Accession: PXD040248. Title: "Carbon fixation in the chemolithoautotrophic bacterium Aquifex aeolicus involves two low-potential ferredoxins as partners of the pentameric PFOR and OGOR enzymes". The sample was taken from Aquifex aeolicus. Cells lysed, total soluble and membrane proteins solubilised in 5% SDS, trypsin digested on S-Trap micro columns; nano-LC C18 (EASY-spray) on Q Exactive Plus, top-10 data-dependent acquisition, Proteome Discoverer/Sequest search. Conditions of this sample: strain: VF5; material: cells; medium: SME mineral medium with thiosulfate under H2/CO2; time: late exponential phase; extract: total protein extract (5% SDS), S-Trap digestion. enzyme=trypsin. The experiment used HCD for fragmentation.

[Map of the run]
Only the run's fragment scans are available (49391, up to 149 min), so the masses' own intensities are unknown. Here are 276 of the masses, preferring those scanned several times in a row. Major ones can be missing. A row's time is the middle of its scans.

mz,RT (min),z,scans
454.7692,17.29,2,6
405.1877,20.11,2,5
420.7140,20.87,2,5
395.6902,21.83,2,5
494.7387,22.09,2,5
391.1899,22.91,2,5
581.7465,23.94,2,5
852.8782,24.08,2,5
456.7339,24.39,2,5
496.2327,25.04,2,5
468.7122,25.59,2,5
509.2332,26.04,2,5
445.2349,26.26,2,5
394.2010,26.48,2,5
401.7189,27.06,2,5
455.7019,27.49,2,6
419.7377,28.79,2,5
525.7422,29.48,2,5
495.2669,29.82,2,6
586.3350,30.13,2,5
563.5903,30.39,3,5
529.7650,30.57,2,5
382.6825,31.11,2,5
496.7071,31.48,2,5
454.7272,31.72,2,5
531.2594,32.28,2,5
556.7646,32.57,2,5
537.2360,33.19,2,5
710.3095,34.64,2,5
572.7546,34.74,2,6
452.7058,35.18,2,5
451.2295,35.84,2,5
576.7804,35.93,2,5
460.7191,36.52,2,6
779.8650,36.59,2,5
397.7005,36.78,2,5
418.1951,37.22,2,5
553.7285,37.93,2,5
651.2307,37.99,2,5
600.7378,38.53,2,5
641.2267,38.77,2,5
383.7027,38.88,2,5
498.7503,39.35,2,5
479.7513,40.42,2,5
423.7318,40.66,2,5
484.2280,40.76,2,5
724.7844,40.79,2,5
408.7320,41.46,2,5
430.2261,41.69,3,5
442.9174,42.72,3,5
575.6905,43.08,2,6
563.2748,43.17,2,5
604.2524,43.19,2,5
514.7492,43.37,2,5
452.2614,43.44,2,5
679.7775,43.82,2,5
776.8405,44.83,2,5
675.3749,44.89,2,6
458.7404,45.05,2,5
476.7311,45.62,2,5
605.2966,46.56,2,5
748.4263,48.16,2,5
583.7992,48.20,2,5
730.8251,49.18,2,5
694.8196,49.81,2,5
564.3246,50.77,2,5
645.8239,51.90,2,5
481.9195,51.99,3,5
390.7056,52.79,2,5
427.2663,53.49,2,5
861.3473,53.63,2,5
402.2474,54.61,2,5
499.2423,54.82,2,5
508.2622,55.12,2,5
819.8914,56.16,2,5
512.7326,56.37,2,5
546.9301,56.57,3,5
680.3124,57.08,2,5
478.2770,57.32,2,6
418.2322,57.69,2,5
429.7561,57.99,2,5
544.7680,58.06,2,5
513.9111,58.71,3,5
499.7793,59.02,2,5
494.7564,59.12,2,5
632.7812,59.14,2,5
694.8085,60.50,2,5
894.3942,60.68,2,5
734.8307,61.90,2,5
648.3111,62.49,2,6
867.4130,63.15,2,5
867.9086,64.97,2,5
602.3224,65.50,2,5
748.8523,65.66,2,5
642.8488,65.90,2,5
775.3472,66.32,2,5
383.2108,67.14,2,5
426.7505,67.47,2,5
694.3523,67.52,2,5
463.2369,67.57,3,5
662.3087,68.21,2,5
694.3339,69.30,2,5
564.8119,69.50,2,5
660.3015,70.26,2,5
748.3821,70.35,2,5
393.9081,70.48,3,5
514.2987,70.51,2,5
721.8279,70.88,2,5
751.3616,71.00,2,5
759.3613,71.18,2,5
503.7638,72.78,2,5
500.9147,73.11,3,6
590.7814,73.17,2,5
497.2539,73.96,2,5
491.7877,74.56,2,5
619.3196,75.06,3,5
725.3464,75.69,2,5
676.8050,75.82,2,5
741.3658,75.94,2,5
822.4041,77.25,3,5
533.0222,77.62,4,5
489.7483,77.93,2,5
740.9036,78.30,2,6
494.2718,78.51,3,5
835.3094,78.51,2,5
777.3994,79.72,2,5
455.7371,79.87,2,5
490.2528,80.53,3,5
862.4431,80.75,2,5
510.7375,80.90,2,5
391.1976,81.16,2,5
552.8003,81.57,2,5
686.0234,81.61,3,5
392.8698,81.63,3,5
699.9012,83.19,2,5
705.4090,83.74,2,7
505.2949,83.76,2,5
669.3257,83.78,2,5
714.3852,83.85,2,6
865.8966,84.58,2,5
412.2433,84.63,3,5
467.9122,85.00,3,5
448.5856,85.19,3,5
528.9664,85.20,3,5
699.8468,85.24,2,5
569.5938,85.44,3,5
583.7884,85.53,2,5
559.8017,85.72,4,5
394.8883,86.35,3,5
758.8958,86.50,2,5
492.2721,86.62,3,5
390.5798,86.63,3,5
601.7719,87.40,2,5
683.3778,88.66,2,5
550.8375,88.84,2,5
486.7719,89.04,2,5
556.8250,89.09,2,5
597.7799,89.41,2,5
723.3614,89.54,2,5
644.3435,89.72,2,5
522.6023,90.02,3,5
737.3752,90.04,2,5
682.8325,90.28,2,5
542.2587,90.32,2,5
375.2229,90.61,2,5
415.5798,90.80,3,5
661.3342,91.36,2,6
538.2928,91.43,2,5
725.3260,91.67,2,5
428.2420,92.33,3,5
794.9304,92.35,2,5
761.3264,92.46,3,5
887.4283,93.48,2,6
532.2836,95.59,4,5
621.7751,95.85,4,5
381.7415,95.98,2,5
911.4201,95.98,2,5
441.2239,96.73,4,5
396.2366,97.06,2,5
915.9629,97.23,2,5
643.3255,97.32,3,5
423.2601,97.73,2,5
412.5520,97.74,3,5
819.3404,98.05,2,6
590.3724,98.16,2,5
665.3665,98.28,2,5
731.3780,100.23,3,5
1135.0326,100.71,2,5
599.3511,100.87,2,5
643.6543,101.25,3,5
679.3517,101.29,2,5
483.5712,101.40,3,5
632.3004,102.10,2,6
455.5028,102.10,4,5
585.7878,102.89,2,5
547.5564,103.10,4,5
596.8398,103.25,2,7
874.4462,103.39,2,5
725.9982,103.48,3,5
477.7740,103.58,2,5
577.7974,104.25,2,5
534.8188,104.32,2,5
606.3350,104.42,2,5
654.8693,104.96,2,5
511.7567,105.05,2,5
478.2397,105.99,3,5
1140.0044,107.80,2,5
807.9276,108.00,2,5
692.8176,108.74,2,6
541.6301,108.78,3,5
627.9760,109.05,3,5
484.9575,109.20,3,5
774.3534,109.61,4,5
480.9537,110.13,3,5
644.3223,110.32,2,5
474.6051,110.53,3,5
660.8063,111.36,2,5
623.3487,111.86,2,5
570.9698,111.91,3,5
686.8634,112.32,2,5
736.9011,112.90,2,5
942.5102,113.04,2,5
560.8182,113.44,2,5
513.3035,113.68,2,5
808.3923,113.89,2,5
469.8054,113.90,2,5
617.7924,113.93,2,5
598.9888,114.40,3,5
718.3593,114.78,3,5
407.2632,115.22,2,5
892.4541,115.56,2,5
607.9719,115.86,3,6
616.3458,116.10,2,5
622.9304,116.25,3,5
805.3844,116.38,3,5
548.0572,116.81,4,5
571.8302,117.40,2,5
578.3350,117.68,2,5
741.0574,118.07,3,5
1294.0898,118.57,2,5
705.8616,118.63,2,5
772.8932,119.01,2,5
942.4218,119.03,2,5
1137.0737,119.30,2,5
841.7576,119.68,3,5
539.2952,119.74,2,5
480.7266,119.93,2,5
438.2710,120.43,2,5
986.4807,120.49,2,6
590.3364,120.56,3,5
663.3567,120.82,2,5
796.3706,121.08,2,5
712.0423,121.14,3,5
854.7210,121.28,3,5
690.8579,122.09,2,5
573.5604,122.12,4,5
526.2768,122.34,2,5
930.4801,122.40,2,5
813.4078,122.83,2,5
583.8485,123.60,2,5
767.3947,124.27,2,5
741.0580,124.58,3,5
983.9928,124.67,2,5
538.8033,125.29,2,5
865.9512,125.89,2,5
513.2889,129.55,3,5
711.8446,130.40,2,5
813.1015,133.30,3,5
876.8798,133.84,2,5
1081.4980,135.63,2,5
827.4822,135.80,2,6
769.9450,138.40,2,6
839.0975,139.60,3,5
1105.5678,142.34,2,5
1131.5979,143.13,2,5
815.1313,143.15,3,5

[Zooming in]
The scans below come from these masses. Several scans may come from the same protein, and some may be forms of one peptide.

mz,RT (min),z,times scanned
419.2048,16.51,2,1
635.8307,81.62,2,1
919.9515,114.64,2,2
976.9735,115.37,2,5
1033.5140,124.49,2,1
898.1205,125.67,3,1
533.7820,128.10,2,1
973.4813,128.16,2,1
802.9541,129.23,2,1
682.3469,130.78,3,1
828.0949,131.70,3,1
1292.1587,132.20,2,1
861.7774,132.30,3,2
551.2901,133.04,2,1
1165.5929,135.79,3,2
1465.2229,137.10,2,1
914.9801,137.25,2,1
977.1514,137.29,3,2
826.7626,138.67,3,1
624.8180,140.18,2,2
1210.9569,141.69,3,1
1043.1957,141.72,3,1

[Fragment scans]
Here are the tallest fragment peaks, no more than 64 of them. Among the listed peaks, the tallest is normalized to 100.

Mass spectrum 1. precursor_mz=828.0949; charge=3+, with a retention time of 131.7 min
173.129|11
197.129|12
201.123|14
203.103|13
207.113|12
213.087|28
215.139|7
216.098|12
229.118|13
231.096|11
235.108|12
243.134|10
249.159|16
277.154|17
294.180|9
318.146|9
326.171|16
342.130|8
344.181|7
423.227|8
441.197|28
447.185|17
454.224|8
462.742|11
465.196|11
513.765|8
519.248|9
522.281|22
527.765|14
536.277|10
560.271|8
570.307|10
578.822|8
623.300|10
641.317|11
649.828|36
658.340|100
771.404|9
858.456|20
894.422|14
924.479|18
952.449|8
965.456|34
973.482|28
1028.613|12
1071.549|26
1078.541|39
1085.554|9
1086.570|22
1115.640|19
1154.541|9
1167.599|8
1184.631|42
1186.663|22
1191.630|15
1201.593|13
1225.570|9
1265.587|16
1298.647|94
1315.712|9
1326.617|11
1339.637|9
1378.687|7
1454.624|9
Putative peptide: VPLKEENNFLPDLDSIPEDVAK [0.90]
Source protein: LL-diaminopimelate aminotransferase (dapL, O66630)
Peak labels: 197.13 [b_2] | 201.12 [y_2-17] | 213.09 [internal PD] | 229.12 [internal DL] | 326.17 [internal LPD] | 342.13 [internal PED] | 441.20 [internal PDLD] | 462.74 [b_8^2] | 527.77 [b_9-17^2] | 536.28 [b_9^2] | 641.32 [y_6-17] | 649.83 [y_12^2] | 658.34 [y_6] | 858.46 [y_8] | 924.48 [b_8] | 973.48 [y_9] | 1071.55 [b_9] | 1086.57 [y_10] | 1167.60 [b_10-17] | 1184.63 [b_10] | 1201.59 [y_11] | 1298.65 [y_12]

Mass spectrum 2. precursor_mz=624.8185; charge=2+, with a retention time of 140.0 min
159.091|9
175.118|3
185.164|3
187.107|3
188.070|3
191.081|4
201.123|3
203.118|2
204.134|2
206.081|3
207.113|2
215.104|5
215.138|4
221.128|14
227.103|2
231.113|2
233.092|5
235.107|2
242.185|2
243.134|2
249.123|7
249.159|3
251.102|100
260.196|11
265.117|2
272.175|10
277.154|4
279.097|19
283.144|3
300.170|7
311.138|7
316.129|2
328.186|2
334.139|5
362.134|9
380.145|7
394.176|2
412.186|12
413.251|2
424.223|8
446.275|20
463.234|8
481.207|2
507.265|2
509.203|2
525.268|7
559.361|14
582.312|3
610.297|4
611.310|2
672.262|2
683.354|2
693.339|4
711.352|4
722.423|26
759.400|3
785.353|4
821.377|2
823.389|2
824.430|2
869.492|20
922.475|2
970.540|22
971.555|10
Putative peptide: DYTFYLWIK [0.99]
Source protein: LL-diaminopimelate aminotransferase (dapL, O66630)
Peak labels: 159.09 [imm W] | 221.13 [internal TF-28] | 231.11 [internal TF-18] | 242.19 [y_2-18] | 249.12 [internal TF] | 249.16 [internal YL-28] | 251.10 [a_2] | 260.20 [y_2] | 265.12 [internal YT] | 272.18 [internal LW-28] | 277.15 [internal YL] | 279.10 [b_2] | 283.14 [internal FY-28] | 300.17 [internal LW] | 311.14 [internal FY] | 362.13 [b_3-18] | 380.15 [b_3] | 394.18 [internal YTF-18] | 412.19 [internal YTF] | 413.25 [internal LWI] | 424.22 [internal FYL] | 446.28 [y_3] | 463.23 [internal YLW] | 509.20 [b_4-18] | 525.27 [internal TFYL] | 559.36 [y_4] | 610.30 [internal FYLW] | 672.26 [b_5-18] | 722.42 [y_5] | 785.35 [b_6-18] | 869.49 [y_6] | 970.54 [y_7]

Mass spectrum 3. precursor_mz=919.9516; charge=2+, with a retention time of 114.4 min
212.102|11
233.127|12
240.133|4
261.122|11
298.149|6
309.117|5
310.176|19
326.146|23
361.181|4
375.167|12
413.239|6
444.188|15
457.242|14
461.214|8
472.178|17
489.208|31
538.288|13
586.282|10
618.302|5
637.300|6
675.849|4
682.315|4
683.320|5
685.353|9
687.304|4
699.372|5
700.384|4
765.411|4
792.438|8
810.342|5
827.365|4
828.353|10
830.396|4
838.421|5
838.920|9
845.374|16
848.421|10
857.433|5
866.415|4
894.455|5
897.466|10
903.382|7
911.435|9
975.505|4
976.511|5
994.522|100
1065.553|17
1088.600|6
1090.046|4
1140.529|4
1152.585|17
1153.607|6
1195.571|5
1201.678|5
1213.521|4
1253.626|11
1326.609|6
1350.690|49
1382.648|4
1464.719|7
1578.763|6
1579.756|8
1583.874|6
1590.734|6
Putative peptide: YPNNPTSAPPTLEFYK [0.99]
Source protein: LL-diaminopimelate aminotransferase (dapL, O66630)
Peak labels: 212.10 [internal PN] | 233.13 [a_2] | 261.12 [b_2] | 310.18 [y_2] | 326.15 [internal PNN] | 375.17 [b_3] | 457.24 [y_3] | 461.21 [a_4] | 472.18 [b_4-17] | 489.21 [b_4] | 538.29 [internal PPTLE] | 586.28 [y_4] | 675.85 [y_12^2] | 685.35 [internal PPTLEF] | 687.30 [b_6] | 699.37 [y_5] | 827.37 [b_8-18] | 828.35 [b_8-17] | 838.42 [y_15^2] | 838.92 [y_15^2 isotope] | 845.37 [b_8] | 897.47 [y_7] | 911.44 [prec-17^2] | 976.51 [y_8-18] | 994.52 [y_8] | 1065.55 [y_9] | 1140.53 [b_11] | 1152.59 [y_10] | 1253.63 [b_12] | 1350.69 [y_12] | 1382.65 [b_13] | 1464.72 [y_13] | 1578.76 [y_14] | 1579.76 [y_14 isotope]

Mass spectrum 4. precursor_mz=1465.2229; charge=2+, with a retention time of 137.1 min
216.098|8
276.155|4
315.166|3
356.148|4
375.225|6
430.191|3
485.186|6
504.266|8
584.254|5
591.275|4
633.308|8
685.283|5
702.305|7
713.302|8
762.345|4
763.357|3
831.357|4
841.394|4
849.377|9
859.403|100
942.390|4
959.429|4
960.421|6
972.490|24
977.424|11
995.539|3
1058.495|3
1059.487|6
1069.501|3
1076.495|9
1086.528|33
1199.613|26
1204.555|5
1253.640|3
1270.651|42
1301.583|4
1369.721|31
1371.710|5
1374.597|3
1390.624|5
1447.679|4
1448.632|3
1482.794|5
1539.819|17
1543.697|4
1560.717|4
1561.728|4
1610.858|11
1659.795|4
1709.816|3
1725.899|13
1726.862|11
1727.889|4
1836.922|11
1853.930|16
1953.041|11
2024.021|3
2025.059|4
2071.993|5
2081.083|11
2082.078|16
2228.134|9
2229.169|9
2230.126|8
Putative peptide: TNVDSGQFGAVQDAGIVALNLPEEEVEK [0.99]
Source protein: LL-diaminopimelate aminotransferase (dapL, O66630)
Peak labels: 216.10 [b_2] | 276.16 [y_2] | 315.17 [b_3] | 375.23 [y_3] | 430.19 [b_4] | 485.19 [internal PEEE] | 504.27 [y_4] | 584.25 [internal PEEEV] | 633.31 [y_5] | 685.28 [b_7-17] | 702.31 [b_7] | 713.30 [internal PEEEVE] | 762.35 [y_6] | 831.36 [b_8-18] | 841.39 [y_7-18] | 849.38 [b_8] | 859.40 [y_7] | 959.43 [b_10-18] | 960.42 [b_10-17] | 972.49 [y_8] | 977.42 [b_10] | 1058.50 [b_11-18] | 1059.49 [b_11-17] | 1069.50 [y_9-17] | 1076.50 [b_11] | 1086.53 [y_9] | 1199.61 [y_10] | 1204.56 [b_12] | 1253.64 [y_11-17] | 1270.65 [y_11] | 1301.58 [b_13-18] | 1369.72 [y_12] | 1390.62 [b_14] | 1482.79 [y_13] | 1539.82 [y_14] | 1543.70 [b_16-17] | 1560.72 [b_16] | 1561.73 [b_16 isotope] | 1610.86 [y_15] | 1659.80 [b_17] | 1725.90 [y_16] | 1836.92 [y_17-17] | 1853.93 [y_17] | 1953.04 [y_18] | 2024.02 [y_19] | 2081.08 [y_20] | 2082.08 [y_20 isotope] | 2228.13 [y_21]

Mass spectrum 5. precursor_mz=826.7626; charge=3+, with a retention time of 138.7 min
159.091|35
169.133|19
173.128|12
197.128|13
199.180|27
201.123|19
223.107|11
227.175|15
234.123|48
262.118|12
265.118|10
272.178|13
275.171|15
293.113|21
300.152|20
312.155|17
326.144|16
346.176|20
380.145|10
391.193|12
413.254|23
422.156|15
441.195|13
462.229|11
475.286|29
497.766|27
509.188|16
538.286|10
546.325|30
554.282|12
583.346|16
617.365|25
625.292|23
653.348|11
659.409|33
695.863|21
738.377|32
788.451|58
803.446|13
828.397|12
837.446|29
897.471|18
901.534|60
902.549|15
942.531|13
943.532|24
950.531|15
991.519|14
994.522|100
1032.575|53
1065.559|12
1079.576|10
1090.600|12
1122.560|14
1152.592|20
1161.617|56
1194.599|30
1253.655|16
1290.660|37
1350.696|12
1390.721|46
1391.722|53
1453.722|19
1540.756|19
Against scan 3, the neutral mass is about 639.38 Da heavier. Recurring here: scan 3's y_7, y_8, y_9, y_10 and y_12.
Putative peptide: IIWINYPNNPTSAPPTLEFYK [0.90]
Source protein: LL-diaminopimelate aminotransferase (dapL, O66630)
Peak labels: 159.09 [imm W] | 199.18 [a_2] | 227.18 [b_2] | 326.14 [internal PNN] | 413.25 [b_3] | 497.77 [y_8^2] | 538.29 [internal PPTLE] | 803.45 [b_6] | 897.47 [y_7] | 994.52 [y_8] | 1065.56 [y_9] | 1152.59 [y_10] | 1350.70 [y_12]
Likely co-fragmented peptide: NFPVDELVLYASER/2 at m/z 826.42, with 262.12 [b_2] | 391.19 [y_3] | 462.23 [y_4] | 625.29 [y_5] | 738.38 [y_6] | 837.45 [y_7] | 950.53 [y_8] | 1079.58 [y_9] | 1194.60 [y_10] | 1390.72 [y_12]

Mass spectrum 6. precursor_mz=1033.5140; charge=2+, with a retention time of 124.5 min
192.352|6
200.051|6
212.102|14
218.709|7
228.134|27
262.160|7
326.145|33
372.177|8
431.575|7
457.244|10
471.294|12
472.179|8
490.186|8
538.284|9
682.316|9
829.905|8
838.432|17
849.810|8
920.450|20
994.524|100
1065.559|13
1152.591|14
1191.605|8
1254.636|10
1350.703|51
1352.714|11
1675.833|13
Against scan 3, the neutral mass is about 227.12 Da heavier. Recurring here: scan 3's y_3, y_8, y_9, y_10 and y_12.
Putative peptide: INYPNNPTSAPPTLEFYK [0.90]
Source protein: LL-diaminopimelate aminotransferase (dapL, O66630)
Peak labels: 212.10 [internal PN] | 228.13 [b_2] | 326.15 [internal PNN] | 457.24 [y_3] | 538.28 [internal PPTLE] | 829.91 [y_15-17^2] | 994.52 [y_8] | 1065.56 [y_9] | 1152.59 [y_10] | 1350.70 [y_12] | 1675.83 [y_15]

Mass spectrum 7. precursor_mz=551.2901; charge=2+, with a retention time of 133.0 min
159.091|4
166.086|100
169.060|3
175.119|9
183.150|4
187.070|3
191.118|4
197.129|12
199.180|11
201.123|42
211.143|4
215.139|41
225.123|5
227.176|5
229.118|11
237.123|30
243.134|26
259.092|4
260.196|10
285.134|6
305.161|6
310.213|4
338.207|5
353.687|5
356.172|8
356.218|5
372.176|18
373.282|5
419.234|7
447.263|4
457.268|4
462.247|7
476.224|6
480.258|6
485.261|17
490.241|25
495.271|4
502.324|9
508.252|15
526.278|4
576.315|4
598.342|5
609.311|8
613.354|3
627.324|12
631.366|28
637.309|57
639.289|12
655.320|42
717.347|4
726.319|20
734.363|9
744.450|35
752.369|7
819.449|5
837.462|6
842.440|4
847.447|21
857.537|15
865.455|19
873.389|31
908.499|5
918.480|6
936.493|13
Putative peptide: EGIAHFPLAF [0.99]
Source protein: LL-diaminopimelate aminotransferase (dapL, O66630)
Peak labels: 166.09 [y_1] | 169.06 [b_2-18] | 183.15 [internal PL-28] | 187.07 [b_2] | 211.14 [internal PL] | 237.12 [y_2] | 285.13 [internal HF] | 356.17 [internal AHF] | 447.26 [y_4] | 480.26 [a_5] | 490.24 [b_5-18] | 495.27 [internal HFPL] | 508.25 [b_5] | 627.32 [a_6] | 637.31 [b_6-18] | 655.32 [b_6] | 734.36 [b_7-18] | 752.37 [b_7] | 837.46 [a_8] | 847.45 [b_8-18] | 865.46 [b_8] | 908.50 [a_9] | 918.48 [b_9-18] | 936.49 [b_9]

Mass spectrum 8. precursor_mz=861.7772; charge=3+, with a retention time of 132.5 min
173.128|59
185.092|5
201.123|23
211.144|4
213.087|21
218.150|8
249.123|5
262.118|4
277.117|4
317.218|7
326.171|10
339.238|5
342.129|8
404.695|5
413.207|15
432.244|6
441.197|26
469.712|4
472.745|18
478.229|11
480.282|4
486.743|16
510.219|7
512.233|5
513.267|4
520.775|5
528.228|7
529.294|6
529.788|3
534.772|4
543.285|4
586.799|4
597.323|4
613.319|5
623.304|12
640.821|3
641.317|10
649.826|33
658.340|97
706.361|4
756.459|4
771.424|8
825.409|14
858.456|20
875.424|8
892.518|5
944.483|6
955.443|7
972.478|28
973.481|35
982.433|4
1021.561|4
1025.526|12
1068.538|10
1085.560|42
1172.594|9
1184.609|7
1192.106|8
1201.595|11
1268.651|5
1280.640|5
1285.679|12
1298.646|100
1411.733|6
Against scan 1, this peptide measures about 101.05 Da heavier. The peaks in common include that scan's y_6, y_8, y_9, y_11, y_12 and y_12^2. Shifted by that mass, divided by the ion's charge: that scan's b_8 to 1025.53 (b_9 here), b_8^2 to 513.27 (b_9^2 here), b_9 to 1172.59 (b_10 here), b_9^2 to 586.80 (b_10^2 here), b_10 to 1285.68 (b_11 here).
Putative peptide: TVPLKEENNFLPDLDSIPEDVAK [0.99]
Source protein: LL-diaminopimelate aminotransferase (dapL, O66630)
Peak labels: 173.13 [a_2] | 185.09 [internal PD-28] | 201.12 [b_2] | 211.14 [internal PL] | 213.09 [internal PD] | 218.15 [y_2] | 262.12 [internal NF] | 317.22 [y_3] | 326.17 [internal LPD] | 339.24 [internal PLK] | 342.13 [internal PED] | 432.24 [y_4] | 441.20 [internal PDLD] | 512.23 [internal PEDVA] | 513.27 [b_9^2] | 528.23 [internal PDLDS] | 586.80 [b_10^2] | 597.32 [internal PLKEE] | 640.82 [y_12-18^2] | 641.32 [y_6-17] | 649.83 [y_12^2] | 658.34 [y_6] | 771.42 [y_7] | 858.46 [y_8] | 973.48 [y_9] | 1025.53 [b_9] | 1172.59 [b_10] | 1192.11 [y_21^2] | 1201.60 [y_11] | 1268.65 [b_11-17] | 1280.64 [y_12-18] | 1285.68 [b_11] | 1298.65 [y_12] | 1411.73 [y_13]

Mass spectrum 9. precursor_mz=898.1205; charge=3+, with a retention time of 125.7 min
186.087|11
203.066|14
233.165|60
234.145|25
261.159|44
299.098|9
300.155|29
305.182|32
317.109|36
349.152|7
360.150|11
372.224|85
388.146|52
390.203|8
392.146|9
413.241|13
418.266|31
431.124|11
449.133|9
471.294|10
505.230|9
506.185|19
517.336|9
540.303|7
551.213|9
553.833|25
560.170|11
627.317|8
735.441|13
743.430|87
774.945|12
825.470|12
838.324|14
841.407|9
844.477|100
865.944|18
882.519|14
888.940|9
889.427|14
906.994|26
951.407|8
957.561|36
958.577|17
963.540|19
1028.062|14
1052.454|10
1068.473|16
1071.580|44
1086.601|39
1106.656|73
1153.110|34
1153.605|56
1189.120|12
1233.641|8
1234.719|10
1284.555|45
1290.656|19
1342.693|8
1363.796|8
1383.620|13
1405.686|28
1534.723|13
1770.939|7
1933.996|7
Putative peptide: SDNAYSEIYTGQEKPPSILQVPGAK [0.99]
Source protein: LL-diaminopimelate aminotransferase (dapL, O66630)
Peak labels: 203.07 [b_2] | 299.10 [b_3-18] | 317.11 [b_3] | 349.15 [internal NAY] | 360.15 [a_4] | 372.22 [y_4] | 388.15 [b_4] | 471.29 [y_5] | 551.21 [b_5] | 553.83 [y_11^2] | 774.95 [y_15^2] | 825.47 [y_16^2] | 906.99 [y_17^2] | 963.54 [y_18^2] | 1028.06 [y_19^2] | 1071.58 [y_20^2] | 1106.66 [y_11] | 1153.11 [y_21^2] | 1153.61 [y_21^2 isotope] | 1363.80 [y_13]

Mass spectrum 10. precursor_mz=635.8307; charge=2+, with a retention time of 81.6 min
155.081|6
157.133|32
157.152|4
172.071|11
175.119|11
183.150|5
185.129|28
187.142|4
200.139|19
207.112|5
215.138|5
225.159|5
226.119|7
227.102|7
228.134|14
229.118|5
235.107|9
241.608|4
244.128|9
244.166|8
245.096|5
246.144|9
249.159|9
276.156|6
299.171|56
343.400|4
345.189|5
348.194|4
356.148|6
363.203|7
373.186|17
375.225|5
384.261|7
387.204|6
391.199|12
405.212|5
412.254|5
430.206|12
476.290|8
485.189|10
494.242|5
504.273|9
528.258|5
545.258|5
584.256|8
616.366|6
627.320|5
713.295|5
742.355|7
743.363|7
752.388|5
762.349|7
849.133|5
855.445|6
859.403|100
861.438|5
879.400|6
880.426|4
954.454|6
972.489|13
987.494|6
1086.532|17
Relative to scan 4, the neutral mass is about 1658.78 Da lighter. Recurring here: that scan's y_2, y_3, y_6, y_7, y_8 and y_9.
Putative peptide: ALNLPEEEVEK [0.99]
Source protein: LL-diaminopimelate aminotransferase (dapL, O66630)
Peak labels: 157.13 [a_2] | 185.13 [b_2] | 200.14 [internal LN-28] | 227.10 [internal PE] | 228.13 [internal LN] | 229.12 [internal EV] | 276.16 [y_2] | 299.17 [b_3] | 356.15 [internal PEE] | 375.23 [y_3] | 384.26 [a_4] | 412.25 [b_4] | 430.21 [y_7^2] | 485.19 [internal PEEE] | 584.26 [internal PEEEV] | 627.32 [prec-17^2] | 713.30 [internal PEEEVE] | 762.35 [y_6] | 859.40 [y_7] | 972.49 [y_8] | 1086.53 [y_9]

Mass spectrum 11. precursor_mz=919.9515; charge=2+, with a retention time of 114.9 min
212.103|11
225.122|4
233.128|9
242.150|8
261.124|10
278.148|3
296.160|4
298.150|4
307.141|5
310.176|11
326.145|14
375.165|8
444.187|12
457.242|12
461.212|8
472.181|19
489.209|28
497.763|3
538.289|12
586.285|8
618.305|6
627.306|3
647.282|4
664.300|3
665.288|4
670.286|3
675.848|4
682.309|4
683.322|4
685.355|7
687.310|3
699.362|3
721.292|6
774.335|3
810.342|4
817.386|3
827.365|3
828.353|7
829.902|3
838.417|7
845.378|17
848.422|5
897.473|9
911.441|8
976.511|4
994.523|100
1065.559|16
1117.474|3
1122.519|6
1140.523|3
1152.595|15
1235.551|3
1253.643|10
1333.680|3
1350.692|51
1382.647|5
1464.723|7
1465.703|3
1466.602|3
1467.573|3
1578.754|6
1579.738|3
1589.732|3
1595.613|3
The same precursor as scan 3 and at about the same time. Recurring here: scan 3's y_8, y_9, y_10, y_12, y_12^2, y_13, y_14 and y_15^2.
Putative peptide: YPNNPTSAPPTLEFYK [0.99]
Source protein: LL-diaminopimelate aminotransferase (dapL, O66630)
Peak labels: 212.10 [internal PN] | 233.13 [a_2] | 261.12 [b_2] | 278.15 [internal PPT-18] | 296.16 [internal PPT] | 310.18 [y_2] | 326.15 [internal PNN] | 375.17 [b_3] | 457.24 [y_3] | 461.21 [a_4] | 472.18 [b_4-17] | 489.21 [b_4] | 497.76 [y_8^2] | 538.29 [internal PPTLE] | 586.29 [y_4] | 670.29 [b_6-17] | 675.85 [y_12^2] | 685.36 [internal PPTLEF] | 687.31 [b_6] | 699.36 [y_5] | 774.34 [b_7] | 817.39 [a_8] | 827.37 [b_8-18] | 828.35 [b_8-17] | 829.90 [y_15-17^2] | 838.42 [y_15^2] | 845.38 [b_8] | 897.47 [y_7] | 911.44 [prec-17^2] | 976.51 [y_8-18] | 994.52 [y_8] | 1065.56 [y_9] | 1122.52 [b_11-18] | 1140.52 [b_11] | 1152.60 [y_10] | 1253.64 [y_11] | 1333.68 [y_12-17] | 1350.69 [y_12] | 1382.65 [b_13] | 1464.72 [y_13] | 1578.75 [y_14]

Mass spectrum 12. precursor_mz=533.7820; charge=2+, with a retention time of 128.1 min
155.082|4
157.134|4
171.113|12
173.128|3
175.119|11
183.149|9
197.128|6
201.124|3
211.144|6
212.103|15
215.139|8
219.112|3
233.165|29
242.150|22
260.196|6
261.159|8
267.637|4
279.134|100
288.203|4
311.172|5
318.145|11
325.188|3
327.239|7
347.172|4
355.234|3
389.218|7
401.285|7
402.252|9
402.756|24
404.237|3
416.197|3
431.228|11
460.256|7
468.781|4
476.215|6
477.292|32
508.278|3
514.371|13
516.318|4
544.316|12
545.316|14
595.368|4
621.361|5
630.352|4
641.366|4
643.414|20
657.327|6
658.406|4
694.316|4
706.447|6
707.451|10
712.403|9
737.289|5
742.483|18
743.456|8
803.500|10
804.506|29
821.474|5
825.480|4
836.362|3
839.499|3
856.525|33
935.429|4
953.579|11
Putative peptide: IGAIFAGGTPY [0.99]
Source protein: LL-diaminopimelate aminotransferase (dapL, O66630)
Peak labels: 171.11 [b_2] | 242.15 [b_3] | 279.13 [y_2] | 327.24 [a_4] | 355.23 [b_4] | 389.22 [internal GAIF] | 476.22 [y_5-18] | 694.32 [y_7-18]

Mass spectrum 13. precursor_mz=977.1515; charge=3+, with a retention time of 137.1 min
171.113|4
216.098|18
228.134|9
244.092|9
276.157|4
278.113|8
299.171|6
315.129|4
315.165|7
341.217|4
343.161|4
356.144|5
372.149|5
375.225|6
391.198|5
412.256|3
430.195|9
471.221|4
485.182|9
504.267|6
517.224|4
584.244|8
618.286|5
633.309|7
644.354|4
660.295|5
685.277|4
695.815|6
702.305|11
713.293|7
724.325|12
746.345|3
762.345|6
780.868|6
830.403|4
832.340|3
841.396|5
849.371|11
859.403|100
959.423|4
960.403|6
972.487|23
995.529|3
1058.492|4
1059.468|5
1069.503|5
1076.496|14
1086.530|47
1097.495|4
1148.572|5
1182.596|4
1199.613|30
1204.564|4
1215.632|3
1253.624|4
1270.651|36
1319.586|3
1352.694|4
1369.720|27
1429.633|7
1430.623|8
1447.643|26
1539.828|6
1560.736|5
The same neutral mass as scan 4, at another charge and at about the same time. Recurring here: scan 4's y_6, y_7, y_8, y_9, y_10, y_11, y_12 and y_14.
Putative peptide: TNVDSGQFGAVQDAGIVALNLPEEEVEK [0.99]
Source protein: LL-diaminopimelate aminotransferase (dapL, O66630)
Peak labels: 171.11 [internal AV] | 216.10 [b_2] | 228.13 [internal VQ] | 244.09 [internal QD] | 276.16 [y_2] | 299.17 [internal AVQ] | 315.13 [internal QDA] | 315.17 [b_3] | 341.22 [internal LNL] | 343.16 [internal VQD] | 356.14 [internal PEE] | 372.15 [internal QDAG] | 375.23 [y_3] | 412.26 [internal ALNL] | 430.20 [b_4] | 504.27 [y_4] | 517.22 [b_5] | 633.31 [y_5] | 685.28 [b_7-17] | 702.31 [b_7] | 713.29 [internal PEEEVE] | 762.35 [y_6] | 832.34 [b_8-17] | 841.40 [y_7-18] | 849.37 [b_8] | 859.40 [y_7] | 959.42 [b_10-18] | 960.40 [b_10-17] | 972.49 [y_8] | 1058.49 [b_11-18] | 1059.47 [b_11-17] | 1069.50 [y_9-17] | 1076.50 [b_11] | 1086.53 [y_9] | 1182.60 [y_10-17] | 1199.61 [y_10] | 1204.56 [b_12] | 1253.62 [y_11-17] | 1270.65 [y_11] | 1319.59 [b_13] | 1352.69 [y_12-17] | 1369.72 [y_12] | 1429.63 [b_15-18] | 1430.62 [b_15-17] | 1447.64 [b_15] | 1539.83 [y_14] | 1560.74 [b_16]

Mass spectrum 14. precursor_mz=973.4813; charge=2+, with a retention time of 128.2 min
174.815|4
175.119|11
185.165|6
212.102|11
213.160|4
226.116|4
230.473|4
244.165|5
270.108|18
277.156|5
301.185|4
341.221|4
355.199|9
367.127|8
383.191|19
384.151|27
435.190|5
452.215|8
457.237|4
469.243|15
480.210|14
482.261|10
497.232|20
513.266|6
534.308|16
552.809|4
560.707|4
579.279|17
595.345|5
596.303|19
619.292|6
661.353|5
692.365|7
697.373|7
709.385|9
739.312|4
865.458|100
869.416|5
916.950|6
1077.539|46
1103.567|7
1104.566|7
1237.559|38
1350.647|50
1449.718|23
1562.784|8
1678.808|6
Putative peptide: NPGDIVLC[Carbamidomethyl]PDPAYPVYR [0.99]
Source protein: LL-diaminopimelate aminotransferase (dapL, O66630)
Peak labels: 175.12 [y_1] | 185.17 [internal IV-28] | 212.10 [b_2] | 213.16 [internal IV] | 270.11 [internal PGD] | 367.13 [b_4-17] | 383.19 [internal PGDI] | 384.15 [b_4] | 469.24 [a_5] | 480.21 [b_5-17] | 482.26 [internal PGDIV] | 497.23 [b_5] | 534.31 [y_4] | 579.28 [b_6-17] | 595.35 [internal PGDIVL] | 596.30 [b_6] | 619.29 [y_10^2] | 692.37 [b_7-17] | 697.37 [y_5] | 709.39 [b_7] | 865.46 [y_7] | 869.42 [b_8] | 1077.54 [y_9] | 1237.56 [y_10] | 1350.65 [y_11] | 1449.72 [y_12] | 1562.78 [y_13]

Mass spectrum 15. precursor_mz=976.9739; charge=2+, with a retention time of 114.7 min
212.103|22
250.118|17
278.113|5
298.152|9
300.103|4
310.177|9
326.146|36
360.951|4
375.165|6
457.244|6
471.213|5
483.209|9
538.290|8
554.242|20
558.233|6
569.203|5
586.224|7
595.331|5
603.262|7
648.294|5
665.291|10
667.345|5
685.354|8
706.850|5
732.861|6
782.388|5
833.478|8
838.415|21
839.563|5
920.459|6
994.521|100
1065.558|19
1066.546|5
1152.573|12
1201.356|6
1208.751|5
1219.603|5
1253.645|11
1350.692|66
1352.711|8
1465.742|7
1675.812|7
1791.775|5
Relative to scan 6, the neutral mass is about 113.08 Da lighter. Shared peaks include that scan's y_3, y_8, y_9, y_10, y_12 and y_15.
Putative peptide: NYPNNPTSAPPTLEFYK [0.99]
Source protein: LL-diaminopimelate aminotransferase (dapL, O66630)
Peak labels: 212.10 [internal PN] | 250.12 [a_2] | 278.11 [b_2] | 310.18 [y_2] | 326.15 [internal PNN] | 375.17 [b_3] | 457.24 [y_3] | 586.22 [b_5-17] | 603.26 [b_5] | 667.35 [y_12-17^2] | 685.35 [internal PPTLEF] | 732.86 [y_13^2] | 838.42 [y_15^2] | 994.52 [y_8] | 1065.56 [y_9] | 1152.57 [y_10] | 1253.65 [y_11] | 1350.69 [y_12] | 1675.81 [y_15]

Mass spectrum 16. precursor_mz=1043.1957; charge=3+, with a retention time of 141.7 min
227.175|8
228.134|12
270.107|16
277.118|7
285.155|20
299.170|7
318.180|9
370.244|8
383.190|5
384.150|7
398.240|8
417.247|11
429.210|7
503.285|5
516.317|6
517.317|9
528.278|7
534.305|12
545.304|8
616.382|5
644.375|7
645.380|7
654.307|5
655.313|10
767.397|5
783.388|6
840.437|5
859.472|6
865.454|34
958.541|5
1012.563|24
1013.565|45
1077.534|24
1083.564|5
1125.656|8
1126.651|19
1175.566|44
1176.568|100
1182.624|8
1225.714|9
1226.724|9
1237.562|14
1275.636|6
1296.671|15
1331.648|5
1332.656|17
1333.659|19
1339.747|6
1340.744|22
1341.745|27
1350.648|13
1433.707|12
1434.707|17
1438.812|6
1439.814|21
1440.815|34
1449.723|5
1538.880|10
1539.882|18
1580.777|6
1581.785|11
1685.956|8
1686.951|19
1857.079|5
Relative to scan 14, this peptide measures about 1181.62 Da heavier. Shared peaks include scan 14's y_4, y_9, y_10, y_11 and y_12.
Putative peptide: EGIAHFPLAFVNPGDIVLC[Carbamidomethyl]PDPAYPVYR [0.90]
Source protein: LL-diaminopimelate aminotransferase (dapL, O66630)
Peak labels: 534.31 [y_4] | 655.31 [b_6] | 783.39 [b_15^2] | 865.45 [b_8] | 1077.53 [y_9] | 1083.56 [b_10] | 1182.62 [b_11] | 1237.56 [y_10] | 1296.67 [b_12] | 1350.65 [y_11] | 1433.71 [b_14-17] | 1434.71 [b_14-17 isotope] | 1449.72 [y_12]

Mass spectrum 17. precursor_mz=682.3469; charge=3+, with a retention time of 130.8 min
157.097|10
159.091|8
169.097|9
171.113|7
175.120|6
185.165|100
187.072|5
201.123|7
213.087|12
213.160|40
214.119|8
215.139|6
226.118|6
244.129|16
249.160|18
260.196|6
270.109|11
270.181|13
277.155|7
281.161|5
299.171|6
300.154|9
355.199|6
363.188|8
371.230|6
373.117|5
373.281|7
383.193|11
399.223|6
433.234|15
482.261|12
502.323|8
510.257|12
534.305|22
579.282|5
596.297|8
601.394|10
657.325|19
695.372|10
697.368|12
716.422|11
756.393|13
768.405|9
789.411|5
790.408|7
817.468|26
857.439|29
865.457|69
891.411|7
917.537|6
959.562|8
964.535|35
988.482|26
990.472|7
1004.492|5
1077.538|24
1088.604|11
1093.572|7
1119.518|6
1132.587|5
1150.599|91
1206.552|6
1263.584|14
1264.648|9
Relative to scan 14, this peptide measures about 99.07 Da heavier. Recurring here: scan 14's y_1, y_4, y_5, y_7 and y_9. Moved by the same mass: that scan's b_6 to 695.37 (b_7 here).
Putative peptide: VNPGDIVLC[Carbamidomethyl]PDPAYPVYR [0.99]
Source protein: LL-diaminopimelate aminotransferase (dapL, O66630)
Peak labels: 175.12 [y_1] | 214.12 [b_2] | 270.11 [internal PGD] | 373.12 [internal C[Carbamidomethyl]PD] | 383.19 [internal PGDI] | 433.23 [y_7^2] | 482.26 [internal PGDIV] | 534.31 [y_4] | 579.28 [b_6-17] | 695.37 [b_7] | 697.37 [y_5] | 768.41 [y_6] | 865.46 [y_7] | 1077.54 [y_9]

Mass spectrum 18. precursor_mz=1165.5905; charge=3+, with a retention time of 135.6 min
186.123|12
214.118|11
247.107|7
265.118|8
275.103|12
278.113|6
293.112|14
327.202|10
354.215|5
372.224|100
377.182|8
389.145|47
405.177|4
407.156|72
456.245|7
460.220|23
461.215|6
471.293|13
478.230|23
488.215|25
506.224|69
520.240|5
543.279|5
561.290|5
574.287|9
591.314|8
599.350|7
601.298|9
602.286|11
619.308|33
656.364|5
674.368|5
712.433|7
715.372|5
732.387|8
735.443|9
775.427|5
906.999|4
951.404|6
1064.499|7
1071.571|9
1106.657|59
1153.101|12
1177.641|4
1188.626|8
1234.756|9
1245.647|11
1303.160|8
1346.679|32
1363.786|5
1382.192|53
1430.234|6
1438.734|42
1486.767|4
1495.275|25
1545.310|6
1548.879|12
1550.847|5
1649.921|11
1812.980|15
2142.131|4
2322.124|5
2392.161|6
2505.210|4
Compared with scan 9, the neutral mass is about 802.41 Da heavier. Recurring here: that scan's y_4, y_5, y_11, y_13, y_17^2, y_20^2 and y_21^2.
Putative peptide: EYNVIIASDNAYSEIYTGQEKPPSILQVPGAK [0.99]
Source protein: LL-diaminopimelate aminotransferase (dapL, O66630)
Peak labels: 186.12 [internal NV-28] | 214.12 [internal NV] | 265.12 [a_2] | 275.10 [b_2-18] | 278.11 [internal YN] | 293.11 [b_2] | 327.20 [internal NVI] | 354.22 [y_4-18] | 372.22 [y_4] | 377.18 [internal YNV] | 389.15 [b_3-18] | 407.16 [b_3] | 471.29 [y_5] | 478.23 [a_4] | 488.22 [b_4-18] | 506.22 [b_4] | 591.31 [a_5] | 599.35 [y_6] | 601.30 [b_5-18] | 602.29 [b_5-17] | 619.31 [b_5] | 712.43 [y_7] | 715.37 [b_6-17] | 732.39 [b_6] | 907.00 [y_17^2] | 1071.57 [y_20^2] | 1106.66 [y_11] | 1153.10 [y_21^2] | 1188.63 [y_22^2] | 1234.76 [y_12] | 1245.65 [y_23^2] | 1303.16 [y_24^2] | 1346.68 [y_25^2] | 1363.79 [y_13] | 1382.19 [y_26^2] | 1430.23 [y_27-17^2] | 1438.73 [y_27^2] | 1486.77 [y_28-17^2] | 1495.28 [y_28^2] | 1548.88 [y_15] | 1649.92 [y_16] | 1812.98 [y_17] | 2142.13 [y_20]

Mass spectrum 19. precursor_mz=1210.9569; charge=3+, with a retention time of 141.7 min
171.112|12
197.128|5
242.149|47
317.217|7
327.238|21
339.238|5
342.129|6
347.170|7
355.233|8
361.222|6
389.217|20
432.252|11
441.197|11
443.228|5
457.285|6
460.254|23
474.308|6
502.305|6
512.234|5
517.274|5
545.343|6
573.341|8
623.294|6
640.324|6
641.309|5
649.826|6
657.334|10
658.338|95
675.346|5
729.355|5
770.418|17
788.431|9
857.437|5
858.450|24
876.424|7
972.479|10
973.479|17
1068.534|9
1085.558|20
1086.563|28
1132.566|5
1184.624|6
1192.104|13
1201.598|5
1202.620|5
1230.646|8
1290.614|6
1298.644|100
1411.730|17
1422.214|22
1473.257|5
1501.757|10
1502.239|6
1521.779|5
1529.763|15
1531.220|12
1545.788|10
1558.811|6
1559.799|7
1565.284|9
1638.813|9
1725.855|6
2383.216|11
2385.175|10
Compared with scan 8, the neutral mass is about 1047.54 Da heavier. The peaks in common include scan 8's y_6, y_8, y_9, y_11, y_12, y_12^2, y_13 and y_21^2.
Putative peptide: IGAIFAGGTPYTVPLKEENNFLPDLDSIPEDVAK [0.99]
Source protein: LL-diaminopimelate aminotransferase (dapL, O66630)
Peak labels: 171.11 [b_2] | 197.13 [internal VP] | 242.15 [b_3] | 317.22 [y_3] | 327.24 [a_4] | 339.24 [internal PLK] | 342.13 [internal PED] | 355.23 [b_4] | 389.22 [internal GAIF] | 441.20 [internal PDLD] | 474.31 [a_5] | 502.31 [b_5] | 512.23 [internal PEDVA] | 545.34 [a_6] | 573.34 [b_6] | 640.32 [y_6-18] | 641.31 [y_6-17] | 649.83 [y_12^2] | 658.34 [y_6] | 770.42 [b_9-18] | 788.43 [b_9] | 858.45 [y_8] | 973.48 [y_9] | 1086.56 [y_10] | 1192.10 [y_21^2] | 1201.60 [y_11] | 1230.65 [b_13-18] | 1298.64 [y_12] | 1411.73 [y_13] | 1422.21 [y_25^2] | 1529.76 [y_28^2] | 1558.81 [y_14] | 1565.28 [y_29^2] | 1638.81 [y_30^2] | 2383.22 [y_21]

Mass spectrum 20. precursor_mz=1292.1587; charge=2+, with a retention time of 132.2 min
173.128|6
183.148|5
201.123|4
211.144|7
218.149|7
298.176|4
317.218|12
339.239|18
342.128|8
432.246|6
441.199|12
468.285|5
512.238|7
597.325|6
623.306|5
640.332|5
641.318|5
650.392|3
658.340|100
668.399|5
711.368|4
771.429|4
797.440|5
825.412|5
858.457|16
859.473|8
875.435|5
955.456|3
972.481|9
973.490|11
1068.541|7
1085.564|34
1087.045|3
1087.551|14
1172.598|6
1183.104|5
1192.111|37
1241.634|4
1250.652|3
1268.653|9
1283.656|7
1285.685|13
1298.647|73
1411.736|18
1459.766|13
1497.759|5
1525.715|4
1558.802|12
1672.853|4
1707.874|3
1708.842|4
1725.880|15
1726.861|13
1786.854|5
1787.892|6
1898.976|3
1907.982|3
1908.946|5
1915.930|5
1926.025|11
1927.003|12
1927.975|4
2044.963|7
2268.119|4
Same neutral mass as scan 8, in a different charge state and at about the same time. Recurring here: that scan's y_4, y_6, y_7, y_8, y_9, y_12, y_13 and y_21^2.
Putative peptide: TVPLKEENNFLPDLDSIPEDVAK [0.99]
Source protein: LL-diaminopimelate aminotransferase (dapL, O66630)
Peak labels: 173.13 [a_2] | 183.15 [internal PL-28] | 201.12 [b_2] | 211.14 [internal PL] | 218.15 [y_2] | 298.18 [b_3] | 317.22 [y_3] | 339.24 [internal PLK] | 342.13 [internal PED] | 432.25 [y_4] | 441.20 [internal PDLD] | 468.29 [internal PLKE] | 512.24 [internal PEDVA] | 597.33 [internal PLKEE] | 640.33 [y_6-18] | 641.32 [y_6-17] | 650.39 [b_6-18] | 658.34 [y_6] | 668.40 [b_6] | 711.37 [internal PLKEEN] | 771.43 [y_7] | 797.44 [b_7] | 858.46 [y_8] | 973.49 [y_9] | 1068.54 [y_10-18] | 1087.05 [y_19^2] | 1172.60 [b_10] | 1183.10 [y_21-18^2] | 1192.11 [y_21^2] | 1241.63 [y_22^2] | 1268.65 [b_11-17] | 1283.66 [prec-17^2] | 1285.69 [b_11] | 1298.65 [y_12] | 1411.74 [y_13] | 1497.76 [b_13] | 1558.80 [y_14] | 1672.85 [y_15] | 1707.87 [b_15-18] | 1708.84 [b_15-17] | 1725.88 [b_15] | 1907.98 [b_17-18] | 1908.95 [b_17-17] | 1915.93 [y_17] | 2044.96 [y_18] | 2268.12 [y_20-18]

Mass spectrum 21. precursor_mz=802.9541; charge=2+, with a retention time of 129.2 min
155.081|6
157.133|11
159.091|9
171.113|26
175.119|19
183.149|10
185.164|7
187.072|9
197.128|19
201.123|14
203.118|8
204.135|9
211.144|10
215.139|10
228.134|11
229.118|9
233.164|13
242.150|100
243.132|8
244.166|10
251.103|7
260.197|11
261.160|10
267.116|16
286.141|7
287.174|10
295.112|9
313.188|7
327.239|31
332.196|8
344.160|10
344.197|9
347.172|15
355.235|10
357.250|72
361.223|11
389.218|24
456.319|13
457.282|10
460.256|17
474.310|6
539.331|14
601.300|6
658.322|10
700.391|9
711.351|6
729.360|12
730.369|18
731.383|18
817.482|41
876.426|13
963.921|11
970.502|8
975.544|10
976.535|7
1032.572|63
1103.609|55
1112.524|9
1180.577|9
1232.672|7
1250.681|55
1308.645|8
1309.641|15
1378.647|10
Relative to scan 12, this peptide measures about 538.34 Da heavier. The peaks in common include scan 12's b_2, b_3 and b_4. Shifted by that mass: that scan's y_2 to 817.48 (y_7 here).
Putative peptide: IGAIFAGGTPYTVPLK [0.99]
Source protein: LL-diaminopimelate aminotransferase (dapL, O66630)
Peak labels: 171.11 [b_2] | 183.15 [internal PL-28] | 197.13 [internal VP] | 201.12 [internal TV] | 211.14 [internal PL] | 233.16 [internal IF-28] | 242.15 [b_3] | 260.20 [y_2] | 261.16 [internal IF] | 327.24 [a_4] | 332.20 [internal AIF] | 355.24 [b_4] | 357.25 [y_3] | 389.22 [internal GAIF] | 456.32 [y_4] | 817.48 [y_7] | 975.54 [y_9] | 1032.57 [y_10] | 1103.61 [y_11] | 1232.67 [y_12-18] | 1250.68 [y_12]

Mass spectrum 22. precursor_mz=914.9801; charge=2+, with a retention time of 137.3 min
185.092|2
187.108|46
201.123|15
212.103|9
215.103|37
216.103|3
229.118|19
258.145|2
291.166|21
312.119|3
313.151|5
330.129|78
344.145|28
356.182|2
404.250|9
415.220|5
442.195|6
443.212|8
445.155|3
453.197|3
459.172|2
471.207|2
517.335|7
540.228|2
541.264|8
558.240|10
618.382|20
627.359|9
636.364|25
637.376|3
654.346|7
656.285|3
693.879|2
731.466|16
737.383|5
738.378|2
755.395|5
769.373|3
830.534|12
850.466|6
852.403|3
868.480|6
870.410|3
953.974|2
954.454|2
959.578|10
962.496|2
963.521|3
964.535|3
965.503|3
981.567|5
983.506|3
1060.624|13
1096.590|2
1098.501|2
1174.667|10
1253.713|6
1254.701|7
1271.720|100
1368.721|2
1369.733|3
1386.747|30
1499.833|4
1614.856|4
Putative peptide: DVDLDPNTEVITLIGSK [0.99]
Source protein: LL-diaminopimelate aminotransferase (dapL, O66630)
Peak labels: 187.11 [a_2] | 201.12 [internal DL-28] | 212.10 [internal PN] | 215.10 [b_2] | 229.12 [internal DL] | 258.15 [internal IGS] | 291.17 [y_3] | 312.12 [b_3-18] | 313.15 [internal PNT] | 330.13 [b_3] | 344.15 [internal DLD] | 404.25 [y_4] | 415.22 [a_4] | 442.20 [internal PNTE] | 443.21 [b_4] | 517.34 [y_5] | 540.23 [b_5-18] | 541.26 [internal PNTEV] | 558.24 [b_5] | 618.38 [y_6] | 627.36 [y_12-18^2] | 636.36 [y_12^2] | 654.35 [internal PNTEVI] | 693.88 [y_13^2] | 731.47 [y_7] | 830.53 [y_8] | 959.58 [y_9] | 1060.62 [y_10] | 1098.50 [b_10] | 1174.67 [y_11] | 1253.71 [y_12-18] | 1254.70 [y_12-17] | 1271.72 [y_12] | 1369.73 [y_13-17] | 1386.75 [y_13] | 1499.83 [y_14] | 1614.86 [y_15]

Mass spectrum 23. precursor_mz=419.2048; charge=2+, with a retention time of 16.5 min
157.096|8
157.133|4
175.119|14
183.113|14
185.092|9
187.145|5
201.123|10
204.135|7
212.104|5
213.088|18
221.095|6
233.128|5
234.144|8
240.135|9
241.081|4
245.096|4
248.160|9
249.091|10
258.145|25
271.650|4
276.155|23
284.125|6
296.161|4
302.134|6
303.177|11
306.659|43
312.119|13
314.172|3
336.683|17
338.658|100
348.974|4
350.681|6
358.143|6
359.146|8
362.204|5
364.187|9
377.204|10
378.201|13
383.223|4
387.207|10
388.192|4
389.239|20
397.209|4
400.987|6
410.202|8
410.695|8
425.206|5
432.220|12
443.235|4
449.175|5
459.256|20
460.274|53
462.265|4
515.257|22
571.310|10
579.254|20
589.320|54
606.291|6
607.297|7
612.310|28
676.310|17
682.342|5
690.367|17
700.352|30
Putative peptide: M[Oxidation]TEALEK [0.99]
Source protein: LL-diaminopimelate aminotransferase (dapL, O66630)
Peak labels: 185.09 [b_2-64] | 221.10 [a_2] | 249.09 [b_2] | 258.15 [y_2-18] | 276.16 [y_2] | 284.13 [internal TEA-18] | 296.16 [internal EAL-18] | 302.13 [internal TEA] | 314.17 [internal EAL] | 336.68 [y_6-18^2] | 387.21 [prec-64^2] | 389.24 [y_3] | 410.20 [prec-18^2] | 410.70 [prec-17^2] | 449.18 [b_4] | 460.27 [y_4] | 571.31 [y_5-18] | 589.32 [y_5] | 690.37 [y_6]

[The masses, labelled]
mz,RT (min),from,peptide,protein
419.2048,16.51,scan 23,M[Oxidation]TEALEK,dapL
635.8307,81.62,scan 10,ALNLPEEEVEK,dapL
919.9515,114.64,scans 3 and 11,YPNNPTSAPPTLEFYK,dapL
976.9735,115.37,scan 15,NYPNNPTSAPPTLEFYK,dapL
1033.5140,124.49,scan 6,INYPNNPTSAPPTLEFYK,dapL
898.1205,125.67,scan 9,SDNAYSEIYTGQEKPPSILQVPGAK,dapL
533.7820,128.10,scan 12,IGAIFAGGTPY,dapL
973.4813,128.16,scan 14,NPGDIVLC[Carbamidomethyl]PDPAYPVYR,dapL
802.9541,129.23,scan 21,IGAIFAGGTPYTVPLK,dapL
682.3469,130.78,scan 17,VNPGDIVLC[Carbamidomethyl]PDPAYPVYR,dapL
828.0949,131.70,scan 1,VPLKEENNFLPDLDSIPEDVAK,dapL
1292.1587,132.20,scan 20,TVPLKEENNFLPDLDSIPEDVAK,dapL
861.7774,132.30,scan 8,TVPLKEENNFLPDLDSIPEDVAK,dapL
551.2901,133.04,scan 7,EGIAHFPLAF,dapL
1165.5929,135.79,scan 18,EYNVIIASDNAYSEIYTGQEKPPSILQVPGAK,dapL
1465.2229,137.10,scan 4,TNVDSGQFGAVQDAGIVALNLPEEEVEK,dapL
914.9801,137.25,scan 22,DVDLDPNTEVITLIGSK,dapL
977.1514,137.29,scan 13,TNVDSGQFGAVQDAGIVALNLPEEEVEK,dapL
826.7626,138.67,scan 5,IIWINYPNNPTSAPPTLEFYK,dapL
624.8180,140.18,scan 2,DYTFYLWIK,dapL
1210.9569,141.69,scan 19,IGAIFAGGTPYTVPLKEENNFLPDLDSIPEDVAK,dapL
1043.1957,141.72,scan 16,EGIAHFPLAFVNPGDIVLC[Carbamidomethyl]PDPAYPVYR,dapL

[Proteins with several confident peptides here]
- Scans 1, 2, 3, 4, 5, 6, 7, 8, 9, 10, 11, 12, 13, 14, 15, 16, 17, 18, 19, 20, 21, 22 and 23: 20 peptides of LL-diaminopimelate aminotransferase (dapL, O66630). These scans cover residues 87-165, 169-189, 197-228, 266-293, 305-311 and 320-328 of its 387 residues.